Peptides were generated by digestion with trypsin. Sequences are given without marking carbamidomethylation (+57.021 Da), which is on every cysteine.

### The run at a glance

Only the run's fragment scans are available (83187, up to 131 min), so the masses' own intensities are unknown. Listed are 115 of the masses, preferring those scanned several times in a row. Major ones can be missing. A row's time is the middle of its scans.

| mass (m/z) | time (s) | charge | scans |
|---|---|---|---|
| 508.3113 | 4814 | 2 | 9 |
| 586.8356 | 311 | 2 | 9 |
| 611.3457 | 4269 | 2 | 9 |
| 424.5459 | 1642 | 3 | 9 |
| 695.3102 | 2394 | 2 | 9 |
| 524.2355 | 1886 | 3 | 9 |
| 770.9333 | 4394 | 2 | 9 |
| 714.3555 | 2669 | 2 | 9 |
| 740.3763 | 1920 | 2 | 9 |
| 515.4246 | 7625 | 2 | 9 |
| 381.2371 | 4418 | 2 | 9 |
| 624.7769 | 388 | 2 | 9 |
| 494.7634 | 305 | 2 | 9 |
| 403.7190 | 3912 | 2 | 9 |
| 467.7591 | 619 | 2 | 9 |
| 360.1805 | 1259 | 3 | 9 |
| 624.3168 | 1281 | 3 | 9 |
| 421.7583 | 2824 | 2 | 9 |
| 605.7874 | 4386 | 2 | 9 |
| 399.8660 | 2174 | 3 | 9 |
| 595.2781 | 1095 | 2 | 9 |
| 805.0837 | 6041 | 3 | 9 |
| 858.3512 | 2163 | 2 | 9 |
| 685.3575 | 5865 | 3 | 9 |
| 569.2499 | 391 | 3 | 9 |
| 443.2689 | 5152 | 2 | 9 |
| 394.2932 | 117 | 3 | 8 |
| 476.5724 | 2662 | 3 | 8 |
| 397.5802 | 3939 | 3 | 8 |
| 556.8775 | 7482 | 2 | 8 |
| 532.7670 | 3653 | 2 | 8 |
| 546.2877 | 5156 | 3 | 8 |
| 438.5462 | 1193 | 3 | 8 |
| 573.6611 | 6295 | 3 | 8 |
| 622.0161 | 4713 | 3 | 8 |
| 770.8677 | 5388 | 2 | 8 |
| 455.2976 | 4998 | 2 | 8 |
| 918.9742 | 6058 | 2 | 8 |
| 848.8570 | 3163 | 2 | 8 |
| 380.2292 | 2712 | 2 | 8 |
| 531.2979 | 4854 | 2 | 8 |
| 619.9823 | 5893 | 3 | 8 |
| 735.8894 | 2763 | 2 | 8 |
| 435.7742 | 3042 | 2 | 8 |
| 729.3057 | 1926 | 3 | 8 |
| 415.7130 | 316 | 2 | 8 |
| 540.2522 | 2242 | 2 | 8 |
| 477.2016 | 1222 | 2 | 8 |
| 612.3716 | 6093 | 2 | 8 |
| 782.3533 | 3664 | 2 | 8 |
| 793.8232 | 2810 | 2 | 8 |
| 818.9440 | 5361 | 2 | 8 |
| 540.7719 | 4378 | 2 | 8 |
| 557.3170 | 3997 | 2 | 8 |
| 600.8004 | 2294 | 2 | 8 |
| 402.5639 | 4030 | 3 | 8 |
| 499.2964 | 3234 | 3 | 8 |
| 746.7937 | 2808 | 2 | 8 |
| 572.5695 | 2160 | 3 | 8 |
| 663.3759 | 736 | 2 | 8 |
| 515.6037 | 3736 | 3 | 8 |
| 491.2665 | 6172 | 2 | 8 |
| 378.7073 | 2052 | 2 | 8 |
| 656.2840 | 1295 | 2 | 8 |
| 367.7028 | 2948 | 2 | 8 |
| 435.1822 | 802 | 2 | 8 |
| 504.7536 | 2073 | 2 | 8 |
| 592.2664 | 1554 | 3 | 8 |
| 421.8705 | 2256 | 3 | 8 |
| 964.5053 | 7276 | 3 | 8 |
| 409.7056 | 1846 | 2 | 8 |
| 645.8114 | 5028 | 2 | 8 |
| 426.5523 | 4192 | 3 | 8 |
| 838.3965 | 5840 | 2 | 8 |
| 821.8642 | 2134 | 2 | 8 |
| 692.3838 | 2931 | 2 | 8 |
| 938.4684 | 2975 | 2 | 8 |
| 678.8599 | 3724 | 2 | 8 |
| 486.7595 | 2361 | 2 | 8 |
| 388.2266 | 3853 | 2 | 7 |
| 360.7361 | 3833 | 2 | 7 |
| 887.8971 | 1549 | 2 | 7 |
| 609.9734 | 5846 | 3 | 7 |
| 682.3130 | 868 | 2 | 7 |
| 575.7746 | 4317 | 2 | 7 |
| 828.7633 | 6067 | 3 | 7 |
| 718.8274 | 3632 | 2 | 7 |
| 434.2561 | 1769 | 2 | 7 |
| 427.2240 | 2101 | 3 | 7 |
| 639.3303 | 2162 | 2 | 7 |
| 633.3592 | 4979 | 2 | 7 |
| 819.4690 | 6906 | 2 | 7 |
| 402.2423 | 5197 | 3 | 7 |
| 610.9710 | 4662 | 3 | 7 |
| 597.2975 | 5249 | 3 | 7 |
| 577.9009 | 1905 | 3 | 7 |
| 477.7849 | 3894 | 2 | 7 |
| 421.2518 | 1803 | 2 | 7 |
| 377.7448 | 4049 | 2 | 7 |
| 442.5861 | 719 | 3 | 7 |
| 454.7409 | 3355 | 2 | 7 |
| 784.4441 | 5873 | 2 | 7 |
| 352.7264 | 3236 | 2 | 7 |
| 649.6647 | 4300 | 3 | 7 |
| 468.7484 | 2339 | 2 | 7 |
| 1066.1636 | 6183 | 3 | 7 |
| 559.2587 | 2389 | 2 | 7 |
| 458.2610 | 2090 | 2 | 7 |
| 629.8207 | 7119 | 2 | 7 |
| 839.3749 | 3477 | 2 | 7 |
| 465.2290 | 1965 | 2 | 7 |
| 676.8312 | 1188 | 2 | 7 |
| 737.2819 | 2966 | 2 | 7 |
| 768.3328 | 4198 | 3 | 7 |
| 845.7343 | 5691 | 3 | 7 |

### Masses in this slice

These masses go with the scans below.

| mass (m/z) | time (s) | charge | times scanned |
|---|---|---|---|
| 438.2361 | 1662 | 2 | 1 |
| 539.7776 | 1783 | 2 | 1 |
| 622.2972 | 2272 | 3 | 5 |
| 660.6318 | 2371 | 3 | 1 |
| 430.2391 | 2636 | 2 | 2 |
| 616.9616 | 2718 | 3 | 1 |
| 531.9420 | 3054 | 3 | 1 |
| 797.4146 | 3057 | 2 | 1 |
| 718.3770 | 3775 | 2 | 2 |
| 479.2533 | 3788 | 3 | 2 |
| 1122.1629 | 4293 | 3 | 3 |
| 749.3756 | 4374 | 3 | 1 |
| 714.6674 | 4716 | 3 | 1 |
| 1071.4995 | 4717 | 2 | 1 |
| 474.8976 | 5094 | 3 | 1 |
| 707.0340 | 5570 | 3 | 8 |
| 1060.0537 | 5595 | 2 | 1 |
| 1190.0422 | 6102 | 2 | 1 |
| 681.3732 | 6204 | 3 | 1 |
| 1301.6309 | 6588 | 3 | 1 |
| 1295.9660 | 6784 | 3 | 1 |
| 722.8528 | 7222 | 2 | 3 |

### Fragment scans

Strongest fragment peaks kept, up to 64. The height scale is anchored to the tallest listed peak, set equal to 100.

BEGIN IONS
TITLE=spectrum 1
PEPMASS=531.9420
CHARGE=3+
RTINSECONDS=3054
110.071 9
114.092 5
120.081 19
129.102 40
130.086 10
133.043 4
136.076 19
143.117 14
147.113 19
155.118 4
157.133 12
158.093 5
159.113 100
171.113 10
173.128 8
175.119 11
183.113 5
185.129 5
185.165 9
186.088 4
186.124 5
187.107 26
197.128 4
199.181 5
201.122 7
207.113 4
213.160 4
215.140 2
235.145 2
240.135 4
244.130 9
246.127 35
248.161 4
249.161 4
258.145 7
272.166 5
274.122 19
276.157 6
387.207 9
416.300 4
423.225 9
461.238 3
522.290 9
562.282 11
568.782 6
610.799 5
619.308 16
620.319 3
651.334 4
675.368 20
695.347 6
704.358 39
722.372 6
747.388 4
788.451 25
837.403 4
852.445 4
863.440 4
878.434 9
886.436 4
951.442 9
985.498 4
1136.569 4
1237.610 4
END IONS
Best match: SVGLTGKNDAEVFEK
Certainty: very strong
Annotated peaks: 159.113 = a2, 129.102 = y1-H2O, 704.358 = y13^2, 187.107 = b2, 120.081 = imm. F, 147.113 = y1, 619.308 = y11^2, 143.117 = internal GL-CO, 130.086 = y1-NH3, 171.113 = internal GL, 951.442 = y8, 522.290 = y4, 244.130 = b3, 423.225 = y3, 258.145 = y2-H2O, 695.347 = y13-H2O^2, 568.782 = y10^2, 276.157 = y2, 722.372 = y6, 186.124 = internal GK, 610.799 = y11-NH3^2, 837.403 = y7, 197.128 = internal LT-H2O, 1136.569 = y10, 651.334 = y5, 1237.610 = y11, 215.140 = internal LT

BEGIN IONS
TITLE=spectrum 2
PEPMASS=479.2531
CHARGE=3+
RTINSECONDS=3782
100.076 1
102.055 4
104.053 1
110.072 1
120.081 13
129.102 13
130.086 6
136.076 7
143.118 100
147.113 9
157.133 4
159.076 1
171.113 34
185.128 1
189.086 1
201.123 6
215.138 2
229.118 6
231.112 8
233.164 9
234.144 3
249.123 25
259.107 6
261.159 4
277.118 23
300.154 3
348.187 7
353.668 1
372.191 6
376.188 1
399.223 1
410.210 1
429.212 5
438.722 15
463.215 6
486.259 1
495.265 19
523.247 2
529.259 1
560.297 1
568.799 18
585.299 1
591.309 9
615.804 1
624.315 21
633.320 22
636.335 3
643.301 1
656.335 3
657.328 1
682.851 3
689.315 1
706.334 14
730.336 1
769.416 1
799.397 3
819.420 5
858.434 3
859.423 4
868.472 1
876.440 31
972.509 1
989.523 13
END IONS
Best match: AVEFLGLDKDNSK
Certainty: very strong
Annotated peaks: 143.118 = a2, 171.113 = b2, 876.440 = y8, 249.123 = internal EF-CO, 277.118 = internal EF, 633.320 = y11^2, 624.315 = y11-H2O^2, 495.265 = y9^2, 568.799 = y10^2, 438.722 = y8^2, 706.334 = y6, 120.081 = imm. F, 989.523 = y9, 129.102 = y1-H2O, 147.113 = y1, 233.164 = internal FL-CO, 591.309 = y5, 348.187 = y3, 229.118 = internal VE, 201.123 = internal VE-CO, 463.215 = y4, 130.086 = y1-NH3, 259.107 = internal EF-H2O, 429.212 = b4-H2O, 819.420 = y7, 102.055 = imm. E, 261.159 = internal FL, 682.851 = y12^2, 234.144 = y2, 858.434 = y8-H2O, 300.154 = b3, 689.315 = y6-NH3, 353.668 = y6^2, 486.259 = y9-H2O^2, 399.223 = internal LGLD, 410.210 = y7^2, 376.188 = internal VEF

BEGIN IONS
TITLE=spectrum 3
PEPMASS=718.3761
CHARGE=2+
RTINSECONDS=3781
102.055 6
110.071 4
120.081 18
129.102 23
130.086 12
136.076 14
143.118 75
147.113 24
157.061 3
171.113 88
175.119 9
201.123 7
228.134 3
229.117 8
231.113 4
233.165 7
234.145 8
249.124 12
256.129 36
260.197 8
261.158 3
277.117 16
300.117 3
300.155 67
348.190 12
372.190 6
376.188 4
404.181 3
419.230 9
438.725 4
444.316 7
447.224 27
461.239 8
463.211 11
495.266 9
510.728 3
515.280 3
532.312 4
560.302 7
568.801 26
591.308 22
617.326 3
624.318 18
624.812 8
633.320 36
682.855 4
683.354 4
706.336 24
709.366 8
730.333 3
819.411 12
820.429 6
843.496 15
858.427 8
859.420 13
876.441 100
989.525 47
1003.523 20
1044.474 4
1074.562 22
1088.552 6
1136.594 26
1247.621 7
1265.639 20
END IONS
The same neutral mass as scan 2, in a different charge state and at about the same time. Shared peaks include that scan's y6, y8, y8^2, y9, y9^2, y10^2, y11^2 and y12^2.
Best match: AVEFLGLDKDNSK
Certainty: very strong
Annotated peaks: 876.441 = y8, 171.113 = b2, 143.118 = a2, 300.155 = b3, 989.525 = y9, 633.320 = y11^2, 447.224 = b4, 1136.594 = y10, 568.801 = y10^2, 706.336 = y6, 147.113 = y1, 129.102 = y1-H2O, 591.308 = y5, 1265.639 = y11, 624.318 = y11-H2O^2, 120.081 = imm. F, 277.117 = internal EF, 859.420 = y8-NH3, 249.124 = internal EF-CO, 130.086 = y1-NH3, 348.190 = y3, 463.211 = y4, 495.266 = y9^2, 419.230 = a4, 624.812 = y11-NH3^2, 858.427 = y8-H2O, 709.366 = parent-H2O^2, 234.145 = y2, 229.117 = internal VE, 201.123 = internal VE-CO, 560.302 = b5, 1247.621 = y11-H2O, 233.165 = internal FL-CO, 1088.552 = b10, 102.055 = imm. E, 683.354 = y12^2 13C, 682.855 = y12^2, 532.312 = a5, 438.725 = y8^2, 376.188 = internal VEF, 617.326 = b6, 261.158 = internal FL

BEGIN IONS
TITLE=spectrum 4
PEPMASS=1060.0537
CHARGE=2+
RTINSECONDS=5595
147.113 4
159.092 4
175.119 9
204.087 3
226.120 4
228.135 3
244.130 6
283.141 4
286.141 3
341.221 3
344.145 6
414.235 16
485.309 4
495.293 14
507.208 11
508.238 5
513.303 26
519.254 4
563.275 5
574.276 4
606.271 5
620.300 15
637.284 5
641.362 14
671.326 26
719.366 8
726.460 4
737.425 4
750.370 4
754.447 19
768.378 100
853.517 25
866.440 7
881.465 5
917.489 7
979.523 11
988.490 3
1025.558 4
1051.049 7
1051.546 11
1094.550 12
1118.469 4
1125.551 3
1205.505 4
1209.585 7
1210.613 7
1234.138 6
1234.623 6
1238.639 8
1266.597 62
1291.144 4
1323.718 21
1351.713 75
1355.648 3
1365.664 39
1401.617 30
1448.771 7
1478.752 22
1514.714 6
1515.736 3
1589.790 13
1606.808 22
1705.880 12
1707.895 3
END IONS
Best match: LGDKVQLVGDDLFVTNTER
Certainty: very strong
Annotated peaks: 1266.597 = y11, 1365.664 = y12, 513.303 = b5, 853.517 = b8, 1606.808 = y14, 1478.752 = y13, 754.447 = b7, 414.235 = b4, 620.300 = y5, 641.362 = b6, 495.293 = b5-H2O, 1589.790 = y14-NH3, 1705.880 = y15, 1094.550 = y9, 1051.546 = parent-NH3^2, 979.523 = y8, 175.119 = y1, 719.366 = y6, 1051.049 = parent-H2O^2, 917.489 = y16^2, 1209.585 = y10, 866.440 = y7, 344.145 = internal DDL, 244.130 = internal DK, 519.254 = y4, 737.425 = b7-NH3, 485.309 = a5, 1025.558 = b10, 286.141 = b3, 228.135 = internal VQ, 341.221 = internal VQL

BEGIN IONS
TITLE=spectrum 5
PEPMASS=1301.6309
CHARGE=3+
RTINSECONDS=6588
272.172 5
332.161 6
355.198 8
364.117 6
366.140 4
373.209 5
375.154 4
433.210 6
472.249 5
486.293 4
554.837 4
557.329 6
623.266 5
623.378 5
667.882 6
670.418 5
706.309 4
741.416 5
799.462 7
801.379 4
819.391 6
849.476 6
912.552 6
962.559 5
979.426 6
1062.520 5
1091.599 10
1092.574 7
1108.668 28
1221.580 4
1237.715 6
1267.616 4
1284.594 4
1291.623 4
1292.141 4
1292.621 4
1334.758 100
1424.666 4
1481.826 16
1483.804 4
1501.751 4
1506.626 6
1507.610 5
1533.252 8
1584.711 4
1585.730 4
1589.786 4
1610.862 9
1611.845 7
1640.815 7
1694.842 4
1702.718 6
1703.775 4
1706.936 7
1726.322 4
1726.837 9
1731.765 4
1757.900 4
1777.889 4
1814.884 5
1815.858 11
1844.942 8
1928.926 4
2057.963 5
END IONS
Best match: FTTTGDTICDEQHPVILESM[+15.9949]EFPEPVIELAIEPK as its M+1 isotope
Certainty: very strong
Annotated peaks: 1334.758 = y12, 1108.668 = y10, 1481.826 = y13, 1815.858 = b16, 1610.862 = y14, 1726.837 = y30^2 13C, 1533.252 = y26^2, 1844.942 = y16, 355.198 = y3-H2O, 799.462 = y7, 819.391 = b8-H2O, 1506.626 = b13, 912.552 = y8, 332.161 = b3-H2O, 1237.715 = y11, 557.329 = y5, 979.426 = b9-H2O, 667.882 = y12^2, 364.117 = internal ESM[+15.9949], 433.210 = b4-H2O, 1702.718 = b15, 741.416 = y13^2, 2057.963 = b18, 623.378 = internal PVIELA, 373.209 = y3, 670.418 = y6, 623.266 = b6, 706.309 = b7-H2O, 486.293 = y4, 1928.926 = b17, 554.837 = y10^2, 1757.900 = y15, 1589.786 = y27^2, 375.154 = internal TTGD, 1726.322 = y30^2

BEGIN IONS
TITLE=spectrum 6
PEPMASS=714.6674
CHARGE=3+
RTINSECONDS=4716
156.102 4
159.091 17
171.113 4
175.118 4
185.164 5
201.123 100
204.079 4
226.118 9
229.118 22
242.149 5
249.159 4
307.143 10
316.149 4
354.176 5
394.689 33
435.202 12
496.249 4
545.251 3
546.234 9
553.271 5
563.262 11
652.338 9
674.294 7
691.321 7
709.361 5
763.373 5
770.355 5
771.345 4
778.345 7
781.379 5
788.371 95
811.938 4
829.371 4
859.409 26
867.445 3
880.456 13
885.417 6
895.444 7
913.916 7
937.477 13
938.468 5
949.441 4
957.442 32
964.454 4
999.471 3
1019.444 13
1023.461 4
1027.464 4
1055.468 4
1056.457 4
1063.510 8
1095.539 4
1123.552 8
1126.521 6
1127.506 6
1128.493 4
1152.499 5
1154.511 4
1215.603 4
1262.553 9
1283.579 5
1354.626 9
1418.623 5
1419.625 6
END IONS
Best match: DISGLTHGVGWCAPQQGACK
Certainty: very strong
Annotated peaks: 201.123 = a2, 788.371 = y7, 394.689 = y7^2, 957.442 = y18^2, 859.409 = y8, 229.118 = b2, 159.091 = imm. W, 1019.444 = y9, 937.477 = b10, 880.456 = b9, 435.202 = y4, 563.262 = y5, 307.143 = y2, 546.234 = y5-NH3, 1354.626 = b13, 226.118 = internal PQ, 1262.553 = y11, 1123.552 = b11, 778.345 = y14^2, 674.294 = y6-NH3, 913.916 = y17^2, 691.321 = y6, 1419.625 = y13 13C, 885.417 = y16^2, 1418.623 = y13, 763.373 = b8-H2O, 1283.579 = b12, 354.176 = internal PQQ, 781.379 = b8, 553.271 = b11-H2O^2, 171.113 = internal GL, 771.345 = y7-NH3, 316.149 = b3

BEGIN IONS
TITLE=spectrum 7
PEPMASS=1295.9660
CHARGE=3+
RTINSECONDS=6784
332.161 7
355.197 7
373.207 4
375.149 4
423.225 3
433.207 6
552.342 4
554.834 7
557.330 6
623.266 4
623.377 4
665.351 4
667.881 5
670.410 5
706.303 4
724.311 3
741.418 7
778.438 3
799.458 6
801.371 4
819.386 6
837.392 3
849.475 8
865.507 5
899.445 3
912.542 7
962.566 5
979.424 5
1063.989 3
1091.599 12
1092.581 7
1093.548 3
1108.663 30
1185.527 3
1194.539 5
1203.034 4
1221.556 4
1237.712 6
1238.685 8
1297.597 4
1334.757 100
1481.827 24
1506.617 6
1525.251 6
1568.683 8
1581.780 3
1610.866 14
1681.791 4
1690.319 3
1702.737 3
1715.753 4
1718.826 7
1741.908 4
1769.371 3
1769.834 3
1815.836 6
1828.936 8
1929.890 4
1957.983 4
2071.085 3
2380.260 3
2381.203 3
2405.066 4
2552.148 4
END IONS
Best match: FTTTGDTICDEQHPVILESMEFPEPVIELAIEPK
Certainty: very strong
Annotated peaks: 1334.757 = y12, 1108.663 = y10, 1481.827 = y13, 1610.866 = y14, 1828.936 = y16, 1092.581 = y19^2, 332.161 = b3-H2O, 741.418 = y13^2, 554.834 = y10^2, 912.542 = y8, 355.197 = y3-H2O, 1525.251 = y26^2, 1506.617 = b13, 1237.712 = y11, 1815.836 = b16, 433.207 = b4-H2O, 557.330 = y5, 799.458 = y7, 819.386 = b8-H2O, 667.881 = y12^2, 670.410 = y6, 979.424 = b9-H2O, 623.377 = internal PVIELA, 1957.983 = y17, 1741.908 = y15, 552.342 = internal PVILE, 623.266 = b6, 706.303 = b7-H2O, 375.149 = internal TTGD, 2405.066 = b21, 373.207 = y3, 665.351 = internal PEPVIE, 1203.034 = b21^2, 2552.148 = b22, 1702.737 = b15, 1581.780 = y27^2, 423.225 = internal PEPV, 724.311 = b7, 2071.085 = y18, 2380.260 = y21, 1063.989 = b19-H2O^2, 837.392 = b8

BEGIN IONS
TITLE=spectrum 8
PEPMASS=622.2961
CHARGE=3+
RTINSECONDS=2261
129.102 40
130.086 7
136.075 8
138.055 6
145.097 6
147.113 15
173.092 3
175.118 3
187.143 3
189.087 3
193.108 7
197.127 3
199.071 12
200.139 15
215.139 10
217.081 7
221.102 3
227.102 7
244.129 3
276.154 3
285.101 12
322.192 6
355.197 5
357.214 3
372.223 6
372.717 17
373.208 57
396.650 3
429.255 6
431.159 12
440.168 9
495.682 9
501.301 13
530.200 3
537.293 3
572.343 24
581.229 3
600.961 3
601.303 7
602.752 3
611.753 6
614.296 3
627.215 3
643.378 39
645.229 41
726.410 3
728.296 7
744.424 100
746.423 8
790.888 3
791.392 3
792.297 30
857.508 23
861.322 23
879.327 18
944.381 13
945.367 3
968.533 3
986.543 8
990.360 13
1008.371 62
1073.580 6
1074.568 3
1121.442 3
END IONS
Best match: HM[+15.9949]TGSDFSEITAAKPEK
Certainty: very strong
Annotated peaks: 744.424 = y7, 1008.371 = b9, 373.208 = y3, 645.229 = b6, 129.102 = y1-H2O, 643.378 = y6, 792.297 = b7, 572.343 = y5, 861.322 = b8-H2O, 857.508 = y8, 879.327 = b8, 372.717 = y7^2, 147.113 = y1, 200.139 = internal AK, 501.301 = y4, 990.360 = b9-H2O, 431.159 = b8-H2O^2, 199.071 = internal SE-H2O, 285.101 = b2, 215.139 = internal IT, 440.168 = b8^2, 495.682 = b9-H2O^2, 986.543 = y9, 217.081 = internal SE, 130.086 = y1-NH3, 728.296 = b7-CH4SO, 227.102 = internal PE, 372.223 = internal TAAK, 145.097 = internal TA-CO, 322.192 = y6^2, 429.255 = y8^2, 1073.580 = y10, 611.753 = b11^2, 355.197 = y3-H2O, 244.129 = internal TAA, 581.229 = b6-CH4SO, 197.127 = internal IT-H2O, 602.752 = b11-H2O^2, 968.533 = y9-H2O, 537.293 = y10^2, 530.200 = b5, 1121.442 = b10, 187.143 = internal IT-CO, 396.650 = b7^2, 357.214 = internal ITAA, 791.392 = y15^2 13C, 173.092 = internal TA, 189.087 = internal SE-CO, 726.410 = y7-H2O, 276.154 = y2, 600.961 = parent-CH4SO^3, 790.888 = y15^2, 221.102 = b2-CH4SO, 627.215 = b6-H2O

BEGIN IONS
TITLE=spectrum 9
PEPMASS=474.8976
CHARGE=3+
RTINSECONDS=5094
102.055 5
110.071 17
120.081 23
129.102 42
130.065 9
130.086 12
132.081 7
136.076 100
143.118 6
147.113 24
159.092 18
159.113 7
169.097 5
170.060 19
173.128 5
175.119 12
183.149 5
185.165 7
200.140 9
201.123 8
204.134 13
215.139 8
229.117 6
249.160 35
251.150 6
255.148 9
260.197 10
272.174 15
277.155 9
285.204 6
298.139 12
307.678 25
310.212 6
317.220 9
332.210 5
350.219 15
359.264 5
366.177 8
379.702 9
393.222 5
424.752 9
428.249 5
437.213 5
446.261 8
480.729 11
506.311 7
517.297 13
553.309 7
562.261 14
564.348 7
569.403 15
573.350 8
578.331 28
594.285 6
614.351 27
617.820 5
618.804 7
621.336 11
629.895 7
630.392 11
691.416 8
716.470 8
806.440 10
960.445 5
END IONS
Best match: WLYSDHDIFAR
Certainty: very strong
Annotated peaks: 136.076 = imm. Y, 120.081 = imm. F, 159.092 = imm. W, 110.071 = imm. H, 272.174 = a2, 562.261 = y9^2, 175.119 = y1, 621.336 = y5, 480.729 = y8^2, 379.702 = y6^2, 366.177 = internal HDI, 506.311 = y4, 618.804 = y10^2, 437.213 = y7^2, 960.445 = y8, 393.222 = y3
Probably co-isolated: VIHIDIDPAEIGK, 3+, precursor 473.93. Ions: 147.113 = y1, 204.134 = y2, 317.220 = y3, 350.219 = b3, 446.261 = y4, 517.297 = y5, 578.331 = b5, 614.351 = y6, 691.416 = b6, 806.440 = b7

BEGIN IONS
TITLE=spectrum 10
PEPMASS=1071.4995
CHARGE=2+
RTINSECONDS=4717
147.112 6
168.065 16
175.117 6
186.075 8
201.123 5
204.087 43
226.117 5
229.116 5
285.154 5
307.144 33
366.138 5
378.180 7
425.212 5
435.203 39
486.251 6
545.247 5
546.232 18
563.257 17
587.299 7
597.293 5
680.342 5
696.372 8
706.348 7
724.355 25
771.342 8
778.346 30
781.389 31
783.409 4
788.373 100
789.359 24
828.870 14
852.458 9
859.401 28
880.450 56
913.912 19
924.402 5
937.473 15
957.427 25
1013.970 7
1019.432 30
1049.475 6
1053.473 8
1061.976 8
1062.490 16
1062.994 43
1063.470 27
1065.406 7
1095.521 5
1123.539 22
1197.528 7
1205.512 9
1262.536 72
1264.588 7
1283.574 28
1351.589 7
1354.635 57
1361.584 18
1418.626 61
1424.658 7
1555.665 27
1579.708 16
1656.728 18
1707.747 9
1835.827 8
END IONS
The same neutral mass as scan 6, at another charge and at about the same time. Recurring here: that scan's y7, y8, y9, y11, y13, y14^2, y17^2 and y18^2.
Best match: DISGLTHGVGWCAPQQGACK
Certainty: very strong
Annotated peaks: 788.373 = y7, 1262.536 = y11, 1418.626 = y13, 1354.635 = b13, 880.450 = b9, 1062.994 = parent-NH3^2, 435.203 = y4, 307.144 = y2, 781.389 = b8, 778.346 = y14^2, 1019.432 = y9, 1283.574 = b12, 859.401 = y8, 1555.665 = y14, 957.427 = y18^2, 724.355 = b7, 1123.539 = b11, 913.912 = y17^2, 1361.584 = y12, 1656.728 = y15, 546.232 = y5-NH3, 563.257 = y5, 1062.490 = parent-H2O^2, 1579.708 = b15, 937.473 = b10, 828.870 = y15^2, 1707.747 = b16, 1205.512 = y10, 852.458 = a9, 1835.827 = b18, 771.342 = y7-NH3, 706.348 = b7-H2O, 1013.970 = y19^2, 587.299 = b6, 378.180 = y3, 486.251 = b5, 147.112 = y1, 226.117 = internal PQ, 229.116 = b2, 201.123 = a2, 425.212 = internal APQQ

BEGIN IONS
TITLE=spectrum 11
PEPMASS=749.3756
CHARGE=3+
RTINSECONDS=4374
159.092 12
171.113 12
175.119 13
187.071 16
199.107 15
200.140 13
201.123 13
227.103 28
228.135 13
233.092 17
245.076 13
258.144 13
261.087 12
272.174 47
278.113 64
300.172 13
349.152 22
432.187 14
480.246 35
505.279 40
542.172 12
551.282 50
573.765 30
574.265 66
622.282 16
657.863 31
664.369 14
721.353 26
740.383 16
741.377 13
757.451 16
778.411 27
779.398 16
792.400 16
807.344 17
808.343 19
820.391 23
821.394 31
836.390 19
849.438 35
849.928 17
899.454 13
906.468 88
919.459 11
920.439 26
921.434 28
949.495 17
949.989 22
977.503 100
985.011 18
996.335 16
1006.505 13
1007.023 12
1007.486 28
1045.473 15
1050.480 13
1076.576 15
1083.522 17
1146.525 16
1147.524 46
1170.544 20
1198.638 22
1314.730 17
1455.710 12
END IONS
Best match: YNATVGGKTDYVAGANIAGFEK
Certainty: very strong
Annotated peaks: 977.503 = y10, 906.468 = y9, 278.113 = b2, 551.282 = y5, 480.246 = y4, 849.438 = y8, 1007.486 = b10, 778.411 = y7, 349.152 = b3, 949.989 = y19^2 13C, 1170.544 = b11, 985.011 = y20^2, 949.495 = y19^2, 792.400 = y15^2, 1076.576 = y11, 664.369 = y6, 432.187 = b4-H2O, 228.135 = internal VAG, 258.144 = y2-H2O, 261.087 = b2-NH3, 1455.710 = y14

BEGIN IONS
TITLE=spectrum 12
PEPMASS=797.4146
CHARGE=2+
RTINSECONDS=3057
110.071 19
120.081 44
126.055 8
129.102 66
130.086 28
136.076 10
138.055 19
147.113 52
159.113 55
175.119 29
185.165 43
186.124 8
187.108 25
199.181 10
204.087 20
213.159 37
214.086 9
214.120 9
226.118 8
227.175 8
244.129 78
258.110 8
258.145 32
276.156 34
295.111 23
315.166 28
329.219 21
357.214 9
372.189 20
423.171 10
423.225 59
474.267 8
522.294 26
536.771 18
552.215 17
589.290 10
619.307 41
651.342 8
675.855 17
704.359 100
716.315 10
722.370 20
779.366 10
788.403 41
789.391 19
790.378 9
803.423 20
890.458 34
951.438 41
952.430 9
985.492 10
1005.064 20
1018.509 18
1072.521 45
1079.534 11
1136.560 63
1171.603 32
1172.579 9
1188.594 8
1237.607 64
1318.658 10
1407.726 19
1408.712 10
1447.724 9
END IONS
The same neutral mass as scan 1, in a different charge state and at about the same time. The peaks in common include that scan's y4, y5, y6, y8, y10, y11, y11^2 and y13^2.
Best match: SVGLTGKNDAEVFEK
Certainty: strong
Annotated peaks: 704.359 = y13^2, 244.129 = b3, 129.102 = y1-H2O, 1237.607 = y11, 1136.560 = y10, 423.225 = y3, 159.113 = a2, 147.113 = y1, 1072.521 = b11, 120.081 = imm. F, 951.438 = y8, 788.403 = parent-H2O^2, 619.307 = y11^2, 276.156 = y2, 258.145 = y2-H2O, 1171.603 = b12, 130.086 = y1-NH3, 522.294 = y4, 187.108 = b2, 329.219 = a4, 722.370 = y6, 1407.726 = y13, 536.771 = b11^2, 675.855 = y12^2, 1079.534 = y9, 1318.658 = b13, 1447.724 = b14, 357.214 = b4, 186.124 = internal GK, 226.118 = b3-H2O, 651.342 = y5

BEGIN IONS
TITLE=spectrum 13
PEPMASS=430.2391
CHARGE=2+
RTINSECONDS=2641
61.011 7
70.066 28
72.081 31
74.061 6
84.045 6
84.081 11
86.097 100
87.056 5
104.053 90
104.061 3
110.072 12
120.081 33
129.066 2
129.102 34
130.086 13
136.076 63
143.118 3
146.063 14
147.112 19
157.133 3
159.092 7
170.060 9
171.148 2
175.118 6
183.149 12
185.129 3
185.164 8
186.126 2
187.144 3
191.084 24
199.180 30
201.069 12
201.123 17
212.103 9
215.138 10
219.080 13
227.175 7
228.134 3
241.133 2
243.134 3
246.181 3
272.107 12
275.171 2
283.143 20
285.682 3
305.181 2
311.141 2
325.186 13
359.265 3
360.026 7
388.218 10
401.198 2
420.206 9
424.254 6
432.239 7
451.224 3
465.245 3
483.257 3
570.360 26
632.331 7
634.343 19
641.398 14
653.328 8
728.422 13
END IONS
Best match: MSAPNLVK
Certainty: very strong
Annotated peaks: 86.097 = imm. L/I, 104.053 = imm. M, 129.102 = y1-H2O, 72.081 = imm. V, 70.066 = imm. P, 570.360 = y5, 191.084 = a2, 147.112 = y1, 641.398 = y6, 130.086 = y1-NH3, 219.080 = b2, 728.422 = y7, 325.186 = internal PNL, 201.069 = b2-H2O, 272.107 = b3-H2O, 84.081 = imm. K-NH3, 212.103 = internal PN, 424.254 = internal PNLV, 87.056 = imm. N, 246.181 = y2, 285.682 = y5^2, 359.265 = y3, 228.134 = internal NL

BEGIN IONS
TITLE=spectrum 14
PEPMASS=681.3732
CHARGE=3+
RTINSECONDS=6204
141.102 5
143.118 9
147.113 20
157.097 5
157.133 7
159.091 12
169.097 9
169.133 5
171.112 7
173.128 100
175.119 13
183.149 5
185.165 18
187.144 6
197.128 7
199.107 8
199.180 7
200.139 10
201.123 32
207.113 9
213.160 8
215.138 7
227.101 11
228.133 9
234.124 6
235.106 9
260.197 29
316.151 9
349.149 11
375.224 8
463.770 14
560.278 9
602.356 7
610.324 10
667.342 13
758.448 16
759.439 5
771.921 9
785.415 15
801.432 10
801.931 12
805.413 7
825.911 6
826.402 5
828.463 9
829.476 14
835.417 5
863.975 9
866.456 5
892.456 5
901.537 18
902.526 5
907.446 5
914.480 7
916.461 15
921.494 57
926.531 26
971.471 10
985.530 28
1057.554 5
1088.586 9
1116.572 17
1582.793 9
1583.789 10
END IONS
Best match: TVDALSRLEMPAGVNIDIK
Certainty: very strong
Annotated peaks: 173.128 = a2, 921.494 = y17^2, 201.123 = b2, 260.197 = y2, 985.530 = b9, 926.531 = y9, 147.113 = y1, 1116.572 = b10, 758.448 = y7, 463.770 = y9^2, 829.476 = y8, 200.139 = internal NI-CO, 316.151 = b3, 828.463 = y15^2, 863.975 = y16^2, 771.921 = y14^2, 228.133 = internal NI, 169.097 = internal PA, 375.224 = y3, 602.356 = y5, 157.097 = internal GV, 141.102 = internal PA-CO

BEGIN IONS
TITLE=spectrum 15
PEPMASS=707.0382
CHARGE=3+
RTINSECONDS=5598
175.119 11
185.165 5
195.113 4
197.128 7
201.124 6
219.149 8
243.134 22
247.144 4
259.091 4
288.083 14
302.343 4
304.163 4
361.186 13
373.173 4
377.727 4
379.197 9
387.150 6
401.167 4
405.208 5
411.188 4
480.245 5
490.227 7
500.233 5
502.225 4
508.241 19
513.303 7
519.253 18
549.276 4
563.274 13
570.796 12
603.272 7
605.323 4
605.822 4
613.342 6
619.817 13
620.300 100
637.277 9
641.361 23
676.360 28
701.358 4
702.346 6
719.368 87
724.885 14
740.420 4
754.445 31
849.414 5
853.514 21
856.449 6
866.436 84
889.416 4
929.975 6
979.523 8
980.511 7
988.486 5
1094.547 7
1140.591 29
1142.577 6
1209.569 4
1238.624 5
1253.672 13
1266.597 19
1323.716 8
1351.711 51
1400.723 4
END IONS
The same neutral mass as scan 4, in a different charge state and at about the same time. Recurring here: scan 4's y4, y5, y6, y7, y8, y9, y10 and y11.
Best match: LGDKVQLVGDDLFVTNTER
Certainty: very strong
Annotated peaks: 620.300 = y5, 719.368 = y6, 866.436 = y7, 754.445 = b7, 1140.591 = b11, 641.361 = b6, 853.514 = b8, 1266.597 = y11, 519.253 = y4, 288.083 = internal GDD, 1253.672 = b12, 570.796 = b11^2, 175.119 = y1, 219.149 = internal FV-CO, 979.523 = y8, 513.303 = b5, 1094.547 = y9, 603.272 = y5-NH3, 387.150 = internal VGDD, 201.124 = internal VT, 702.346 = y6-NH3, 405.208 = y3, 849.414 = y7-NH3, 701.358 = parent-NH3^3, 377.727 = b7^2, 401.167 = internal GDDL, 247.144 = internal FV, 502.225 = y4-NH3, 1209.569 = y10, 304.163 = y2

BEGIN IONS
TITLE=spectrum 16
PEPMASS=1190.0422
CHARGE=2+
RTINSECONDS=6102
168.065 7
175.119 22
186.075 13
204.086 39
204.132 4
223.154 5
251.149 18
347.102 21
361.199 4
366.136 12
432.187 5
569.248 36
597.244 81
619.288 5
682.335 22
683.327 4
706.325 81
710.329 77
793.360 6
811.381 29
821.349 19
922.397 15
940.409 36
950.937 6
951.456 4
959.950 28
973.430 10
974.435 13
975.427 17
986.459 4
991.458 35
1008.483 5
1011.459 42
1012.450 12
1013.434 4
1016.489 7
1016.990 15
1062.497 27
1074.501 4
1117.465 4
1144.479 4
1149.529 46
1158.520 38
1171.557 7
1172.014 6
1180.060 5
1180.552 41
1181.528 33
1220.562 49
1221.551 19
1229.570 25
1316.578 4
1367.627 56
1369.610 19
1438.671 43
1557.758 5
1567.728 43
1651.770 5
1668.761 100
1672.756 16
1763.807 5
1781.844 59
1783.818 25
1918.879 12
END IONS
Best match: ACDLHLTEAFASAGLDSGSNWR as its M+1 isotope
Certainty: very strong
Annotated peaks: 1668.761 = y16, 597.244 = b5, 706.325 = y6, 710.329 = b6, 1781.844 = y17, 1367.627 = y13, 1220.562 = y12, 1149.529 = y11, 1438.671 = y14, 1567.728 = y15, 1011.459 = b9, 1180.552 = parent-H2O^2, 1158.520 = b10, 940.409 = b8, 569.248 = a5, 991.458 = y9, 811.381 = b7, 959.950 = y18^2, 1062.497 = y10, 1229.570 = b11, 682.335 = a6, 175.119 = y1, 347.102 = b3, 1369.610 = b13-H2O, 821.349 = y7, 251.149 = internal LH, 1672.756 = b16, 922.397 = b8-H2O, 1016.990 = y19^2 13C, 974.435 = y9-NH3, 1918.879 = y18, 973.430 = y9-H2O, 1016.489 = y19^2, 793.360 = b7-H2O, 950.937 = y18-H2O^2, 1557.758 = b15, 1763.807 = y17-H2O, 619.288 = y5, 223.154 = internal LH-CO, 1316.578 = b12, 951.456 = y18-NH3^2, 361.199 = y2

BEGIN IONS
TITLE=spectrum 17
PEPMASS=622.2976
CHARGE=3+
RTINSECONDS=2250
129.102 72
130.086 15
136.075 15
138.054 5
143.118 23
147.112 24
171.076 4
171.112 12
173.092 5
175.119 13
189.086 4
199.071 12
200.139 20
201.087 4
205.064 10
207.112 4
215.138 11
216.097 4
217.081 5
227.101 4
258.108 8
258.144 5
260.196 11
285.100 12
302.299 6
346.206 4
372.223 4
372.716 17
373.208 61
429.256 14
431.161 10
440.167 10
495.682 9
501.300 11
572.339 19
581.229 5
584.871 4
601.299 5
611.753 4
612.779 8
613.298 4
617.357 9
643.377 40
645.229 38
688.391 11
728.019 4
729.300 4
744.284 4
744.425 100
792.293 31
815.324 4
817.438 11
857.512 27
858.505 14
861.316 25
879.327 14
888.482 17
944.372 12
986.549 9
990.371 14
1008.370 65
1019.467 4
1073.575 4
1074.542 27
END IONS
Same precursor as scan 8 and at about the same time. Recurring here: that scan's y5, y6, y7, y7^2, y8, y8^2, y9 and y10.
Best match: HM[+15.9949]TGSDFSEITAAKPEK
Certainty: very strong
Annotated peaks: 744.425 = y7, 129.102 = y1-H2O, 1008.370 = b9, 373.208 = y3, 643.377 = y6, 645.229 = b6, 792.293 = b7, 857.512 = y8, 861.316 = b8-H2O, 147.112 = y1, 200.139 = internal AK, 572.339 = y5, 372.716 = y7^2, 130.086 = y1-NH3, 990.371 = b9-H2O, 879.327 = b8, 429.256 = y8^2, 285.100 = b2, 199.071 = internal SE-H2O, 944.372 = b9-CH4SO, 501.300 = y4, 215.138 = internal IT, 440.167 = b8^2, 431.161 = b8-H2O^2, 495.682 = b9-H2O^2, 986.549 = y9, 173.092 = internal TA, 217.081 = internal SE, 258.144 = y2-H2O, 581.229 = b6-CH4SO, 227.101 = internal PE, 1073.575 = y10, 372.223 = internal TAAK, 611.753 = b11^2, 189.086 = internal SE-CO

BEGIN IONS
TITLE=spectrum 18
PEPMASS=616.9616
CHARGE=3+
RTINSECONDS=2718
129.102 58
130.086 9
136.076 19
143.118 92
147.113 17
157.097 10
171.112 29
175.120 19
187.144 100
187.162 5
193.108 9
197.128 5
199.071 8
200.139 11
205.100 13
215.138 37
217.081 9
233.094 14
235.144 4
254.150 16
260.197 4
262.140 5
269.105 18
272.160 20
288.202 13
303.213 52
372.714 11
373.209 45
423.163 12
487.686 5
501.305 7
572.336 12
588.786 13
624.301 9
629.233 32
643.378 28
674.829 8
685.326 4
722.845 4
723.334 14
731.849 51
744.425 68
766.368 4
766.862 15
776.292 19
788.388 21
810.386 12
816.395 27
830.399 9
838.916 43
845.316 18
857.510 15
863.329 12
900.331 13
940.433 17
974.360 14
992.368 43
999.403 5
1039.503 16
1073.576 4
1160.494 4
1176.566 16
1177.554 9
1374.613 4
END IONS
Against scan 8, the neutral mass is about 16.00 Da lighter. The peaks in common include that scan's y3, y4, y5, y6, y7, y7^2, y8 and y10. Moved by the same mass: that scan's b2 to 269.105, b6 to 629.233, b7 to 776.292, b8 to 863.329, b9 to 992.368.
Best match: HMTGSDFSEITAAKPEK
Certainty: strong
Annotated peaks: 744.425 = y7, 129.102 = y1-H2O, 731.849 = y14-NH3^2, 373.209 = y3, 992.368 = b9, 629.233 = b6, 643.378 = y6, 776.292 = b7, 845.316 = b8-H2O, 269.105 = b2, 147.113 = y1, 857.510 = y8, 974.360 = b9-H2O, 863.329 = b8, 423.163 = b8-H2O^2, 572.336 = y5, 372.714 = y7^2, 130.086 = y1-NH3, 501.305 = y4, 487.686 = b9-H2O^2, 1073.576 = y10

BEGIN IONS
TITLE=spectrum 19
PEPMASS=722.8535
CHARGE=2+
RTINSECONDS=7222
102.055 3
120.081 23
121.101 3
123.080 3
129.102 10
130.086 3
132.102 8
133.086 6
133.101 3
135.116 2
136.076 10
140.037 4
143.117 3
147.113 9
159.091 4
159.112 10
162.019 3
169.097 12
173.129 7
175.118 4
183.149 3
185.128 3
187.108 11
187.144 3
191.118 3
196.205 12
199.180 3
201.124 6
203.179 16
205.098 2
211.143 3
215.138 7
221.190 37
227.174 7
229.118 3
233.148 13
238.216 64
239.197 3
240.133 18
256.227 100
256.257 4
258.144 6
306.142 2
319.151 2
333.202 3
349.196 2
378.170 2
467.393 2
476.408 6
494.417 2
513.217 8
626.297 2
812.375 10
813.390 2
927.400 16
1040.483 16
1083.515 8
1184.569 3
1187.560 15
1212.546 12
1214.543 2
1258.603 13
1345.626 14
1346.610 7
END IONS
Best match: no peptide assigned

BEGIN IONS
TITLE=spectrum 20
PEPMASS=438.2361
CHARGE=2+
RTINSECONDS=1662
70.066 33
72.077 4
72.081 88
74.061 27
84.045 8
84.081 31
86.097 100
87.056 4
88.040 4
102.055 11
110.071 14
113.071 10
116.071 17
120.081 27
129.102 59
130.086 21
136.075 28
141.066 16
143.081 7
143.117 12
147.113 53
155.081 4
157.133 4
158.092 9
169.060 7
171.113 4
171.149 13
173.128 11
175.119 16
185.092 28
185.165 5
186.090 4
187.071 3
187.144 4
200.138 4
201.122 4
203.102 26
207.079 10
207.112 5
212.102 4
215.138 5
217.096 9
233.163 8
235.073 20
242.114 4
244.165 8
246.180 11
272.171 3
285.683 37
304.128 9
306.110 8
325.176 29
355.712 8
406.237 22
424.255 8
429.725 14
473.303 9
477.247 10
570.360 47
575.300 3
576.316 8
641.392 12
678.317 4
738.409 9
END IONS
Compared with scan 13, this peptide measures about 15.99 Da heavier. The peaks in common include that scan's y1, y2, y5, y5^2 and y6. Moved by the same mass: that scan's b2 to 235.073.
Best match: M[+15.9949]SAPNLVK
Certainty: very strong
Annotated peaks: 86.097 = imm. L/I, 72.081 = imm. V, 129.102 = y1-H2O, 147.113 = y1, 570.360 = y5, 285.683 = y5^2, 70.066 = imm. P, 84.081 = imm. K-NH3, 406.237 = parent-CH4SO^2, 130.086 = y1-NH3, 235.073 = b2, 429.725 = parent-NH3^2, 641.392 = y6, 246.180 = y2, 207.079 = a2, 473.303 = y4, 355.712 = y7-H2O^2, 306.110 = b3, 424.255 = internal PNLV, 212.102 = internal PN, 87.056 = imm. N, 242.114 = b3-CH4SO

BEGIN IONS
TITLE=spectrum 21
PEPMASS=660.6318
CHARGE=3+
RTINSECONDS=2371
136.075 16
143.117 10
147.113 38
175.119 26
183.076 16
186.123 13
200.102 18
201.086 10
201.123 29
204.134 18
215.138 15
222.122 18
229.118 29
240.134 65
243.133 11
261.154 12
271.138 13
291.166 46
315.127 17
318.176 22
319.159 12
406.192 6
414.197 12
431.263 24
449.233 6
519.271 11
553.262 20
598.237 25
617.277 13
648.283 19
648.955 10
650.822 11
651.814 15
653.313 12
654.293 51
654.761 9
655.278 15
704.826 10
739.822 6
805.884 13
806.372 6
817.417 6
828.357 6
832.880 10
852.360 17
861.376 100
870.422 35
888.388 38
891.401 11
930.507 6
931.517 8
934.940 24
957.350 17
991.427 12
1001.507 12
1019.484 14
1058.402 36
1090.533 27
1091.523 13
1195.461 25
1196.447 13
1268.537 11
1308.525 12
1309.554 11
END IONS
Best match: EKGGEAVLHTCEDFDGSK as its M+1 isotope
Certainty: very strong
Annotated peaks: 861.376 = y16^2, 240.134 = b2-H2O, 654.293 = parent-H2O^3, 291.166 = y3, 147.113 = y1, 1058.402 = y9, 598.237 = y10^2, 1195.461 = y10, 553.262 = y5, 957.350 = y8, 315.127 = internal GGEA, 852.360 = y16-H2O^2, 653.313 = b7-H2O, 832.880 = y15^2, 739.822 = y13^2, 406.192 = y4

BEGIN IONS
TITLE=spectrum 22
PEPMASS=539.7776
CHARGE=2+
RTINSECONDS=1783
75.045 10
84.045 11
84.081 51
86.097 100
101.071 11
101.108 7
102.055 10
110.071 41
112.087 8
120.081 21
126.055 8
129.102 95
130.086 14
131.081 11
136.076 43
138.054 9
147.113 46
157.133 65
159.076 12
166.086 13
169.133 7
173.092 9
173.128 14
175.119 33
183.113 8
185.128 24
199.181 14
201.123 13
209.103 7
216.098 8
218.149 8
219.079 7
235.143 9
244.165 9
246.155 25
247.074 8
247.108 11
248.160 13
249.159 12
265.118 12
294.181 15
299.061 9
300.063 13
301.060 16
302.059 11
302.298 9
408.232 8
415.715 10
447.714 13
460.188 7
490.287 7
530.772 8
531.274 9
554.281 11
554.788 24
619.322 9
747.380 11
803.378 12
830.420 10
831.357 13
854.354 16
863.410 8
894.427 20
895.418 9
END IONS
Best match: AIM[+15.9949]QEIETK
Certainty: very strong
Annotated peaks: 86.097 = imm. L/I, 129.102 = y1-H2O, 157.133 = a2, 84.081 = imm. K-NH3, 147.113 = y1, 185.128 = b2, 894.427 = y7, 130.086 = y1-NH3, 248.160 = y2, 447.714 = y7^2, 101.071 = imm. Q, 747.380 = y6, 84.045 = imm. E-H2O, 830.420 = y7-CH4SO, 415.715 = y7-CH4SO^2, 102.055 = imm. E, 531.274 = parent-H2O^2 13C, 619.322 = y5, 530.772 = parent-H2O^2, 490.287 = y4, 101.108 = imm. K

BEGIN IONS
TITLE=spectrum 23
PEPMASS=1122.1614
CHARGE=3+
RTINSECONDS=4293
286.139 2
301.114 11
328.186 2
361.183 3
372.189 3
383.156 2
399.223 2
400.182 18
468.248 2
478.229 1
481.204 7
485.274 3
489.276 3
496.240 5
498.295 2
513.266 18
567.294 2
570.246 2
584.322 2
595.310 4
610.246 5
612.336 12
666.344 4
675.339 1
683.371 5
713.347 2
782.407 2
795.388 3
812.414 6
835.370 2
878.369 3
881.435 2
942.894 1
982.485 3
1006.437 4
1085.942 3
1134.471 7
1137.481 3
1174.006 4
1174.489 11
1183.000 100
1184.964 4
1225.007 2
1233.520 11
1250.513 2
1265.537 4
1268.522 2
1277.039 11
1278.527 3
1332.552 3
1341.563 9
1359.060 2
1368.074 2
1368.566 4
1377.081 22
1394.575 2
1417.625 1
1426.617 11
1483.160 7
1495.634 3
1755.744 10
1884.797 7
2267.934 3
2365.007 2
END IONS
Best match: NADVLVAESTPPGNDEPYTEQMGNCGEKGER
Certainty: very strong
Annotated peaks: 1183.000 = y21^2, 1377.081 = y25^2, 513.266 = b5, 400.182 = b4, 612.336 = b6, 301.114 = b3, 1233.520 = y22^2, 1174.489 = y21-NH3^2, 1277.039 = y23^2, 1426.617 = y26^2, 1755.744 = y15, 1341.563 = y24^2, 1483.160 = y27^2, 1134.471 = y20^2, 481.204 = internal PPGND, 1884.797 = y16, 812.414 = b8, 610.246 = internal PPGNDE, 683.371 = b7, 496.240 = b5-NH3, 1006.437 = y9, 1174.006 = y21-H2O^2, 666.344 = b7-NH3, 1368.566 = y25-NH3^2, 1265.537 = y11, 595.310 = b6-NH3, 1137.481 = y10, 878.369 = y15^2, 361.183 = y3, 489.276 = y4, 372.189 = a4, 795.388 = b8-NH3, 1085.942 = y19^2, 1332.552 = y24-H2O^2, 2267.934 = y20, 1495.634 = y13, 982.485 = b10-H2O, 485.274 = a5, 1225.007 = y22-NH3^2, 399.223 = internal ADVL, 1368.074 = y25-H2O^2, 328.186 = internal DVL, 1394.575 = y12, 1268.522 = y23-NH3^2, 881.435 = b9-H2O, 383.156 = b4-NH3, 2365.007 = y21, 835.370 = y7, 286.139 = internal ADV, 942.894 = y16^2, 1417.625 = y26-H2O^2, 675.339 = y6

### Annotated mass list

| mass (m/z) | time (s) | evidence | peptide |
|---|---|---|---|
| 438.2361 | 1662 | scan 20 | M[+15.9949]SAPNLVK |
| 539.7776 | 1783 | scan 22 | AIM[+15.9949]QEIETK |
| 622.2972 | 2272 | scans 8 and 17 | HM[+15.9949]TGSDFSEITAAKPEK |
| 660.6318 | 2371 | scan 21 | EKGGEAVLHTCEDFDGSK as its M+1 isotope |
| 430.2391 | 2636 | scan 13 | MSAPNLVK |
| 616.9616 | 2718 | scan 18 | HMTGSDFSEITAAKPEK |
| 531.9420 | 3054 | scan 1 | SVGLTGKNDAEVFEK |
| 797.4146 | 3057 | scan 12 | SVGLTGKNDAEVFEK |
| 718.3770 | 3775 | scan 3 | AVEFLGLDKDNSK |
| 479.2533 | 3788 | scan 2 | AVEFLGLDKDNSK |
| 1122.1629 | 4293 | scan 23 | NADVLVAESTPPGNDEPYTEQMGNCGEKGER |
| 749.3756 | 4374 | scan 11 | YNATVGGKTDYVAGANIAGFEK |
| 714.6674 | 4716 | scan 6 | DISGLTHGVGWCAPQQGACK |
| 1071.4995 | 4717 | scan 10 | DISGLTHGVGWCAPQQGACK |
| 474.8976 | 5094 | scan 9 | WLYSDHDIFAR |
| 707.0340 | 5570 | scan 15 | LGDKVQLVGDDLFVTNTER |
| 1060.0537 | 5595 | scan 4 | LGDKVQLVGDDLFVTNTER |
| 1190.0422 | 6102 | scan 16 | ACDLHLTEAFASAGLDSGSNWR as its M+1 isotope |
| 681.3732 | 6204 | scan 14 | TVDALSRLEMPAGVNIDIK |
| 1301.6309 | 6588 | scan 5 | FTTTGDTICDEQHPVILESM[+15.9949]EFPEPVIELAIEPK as its M+1 isotope |
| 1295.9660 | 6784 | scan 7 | FTTTGDTICDEQHPVILESMEFPEPVIELAIEPK |
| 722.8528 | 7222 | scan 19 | no label |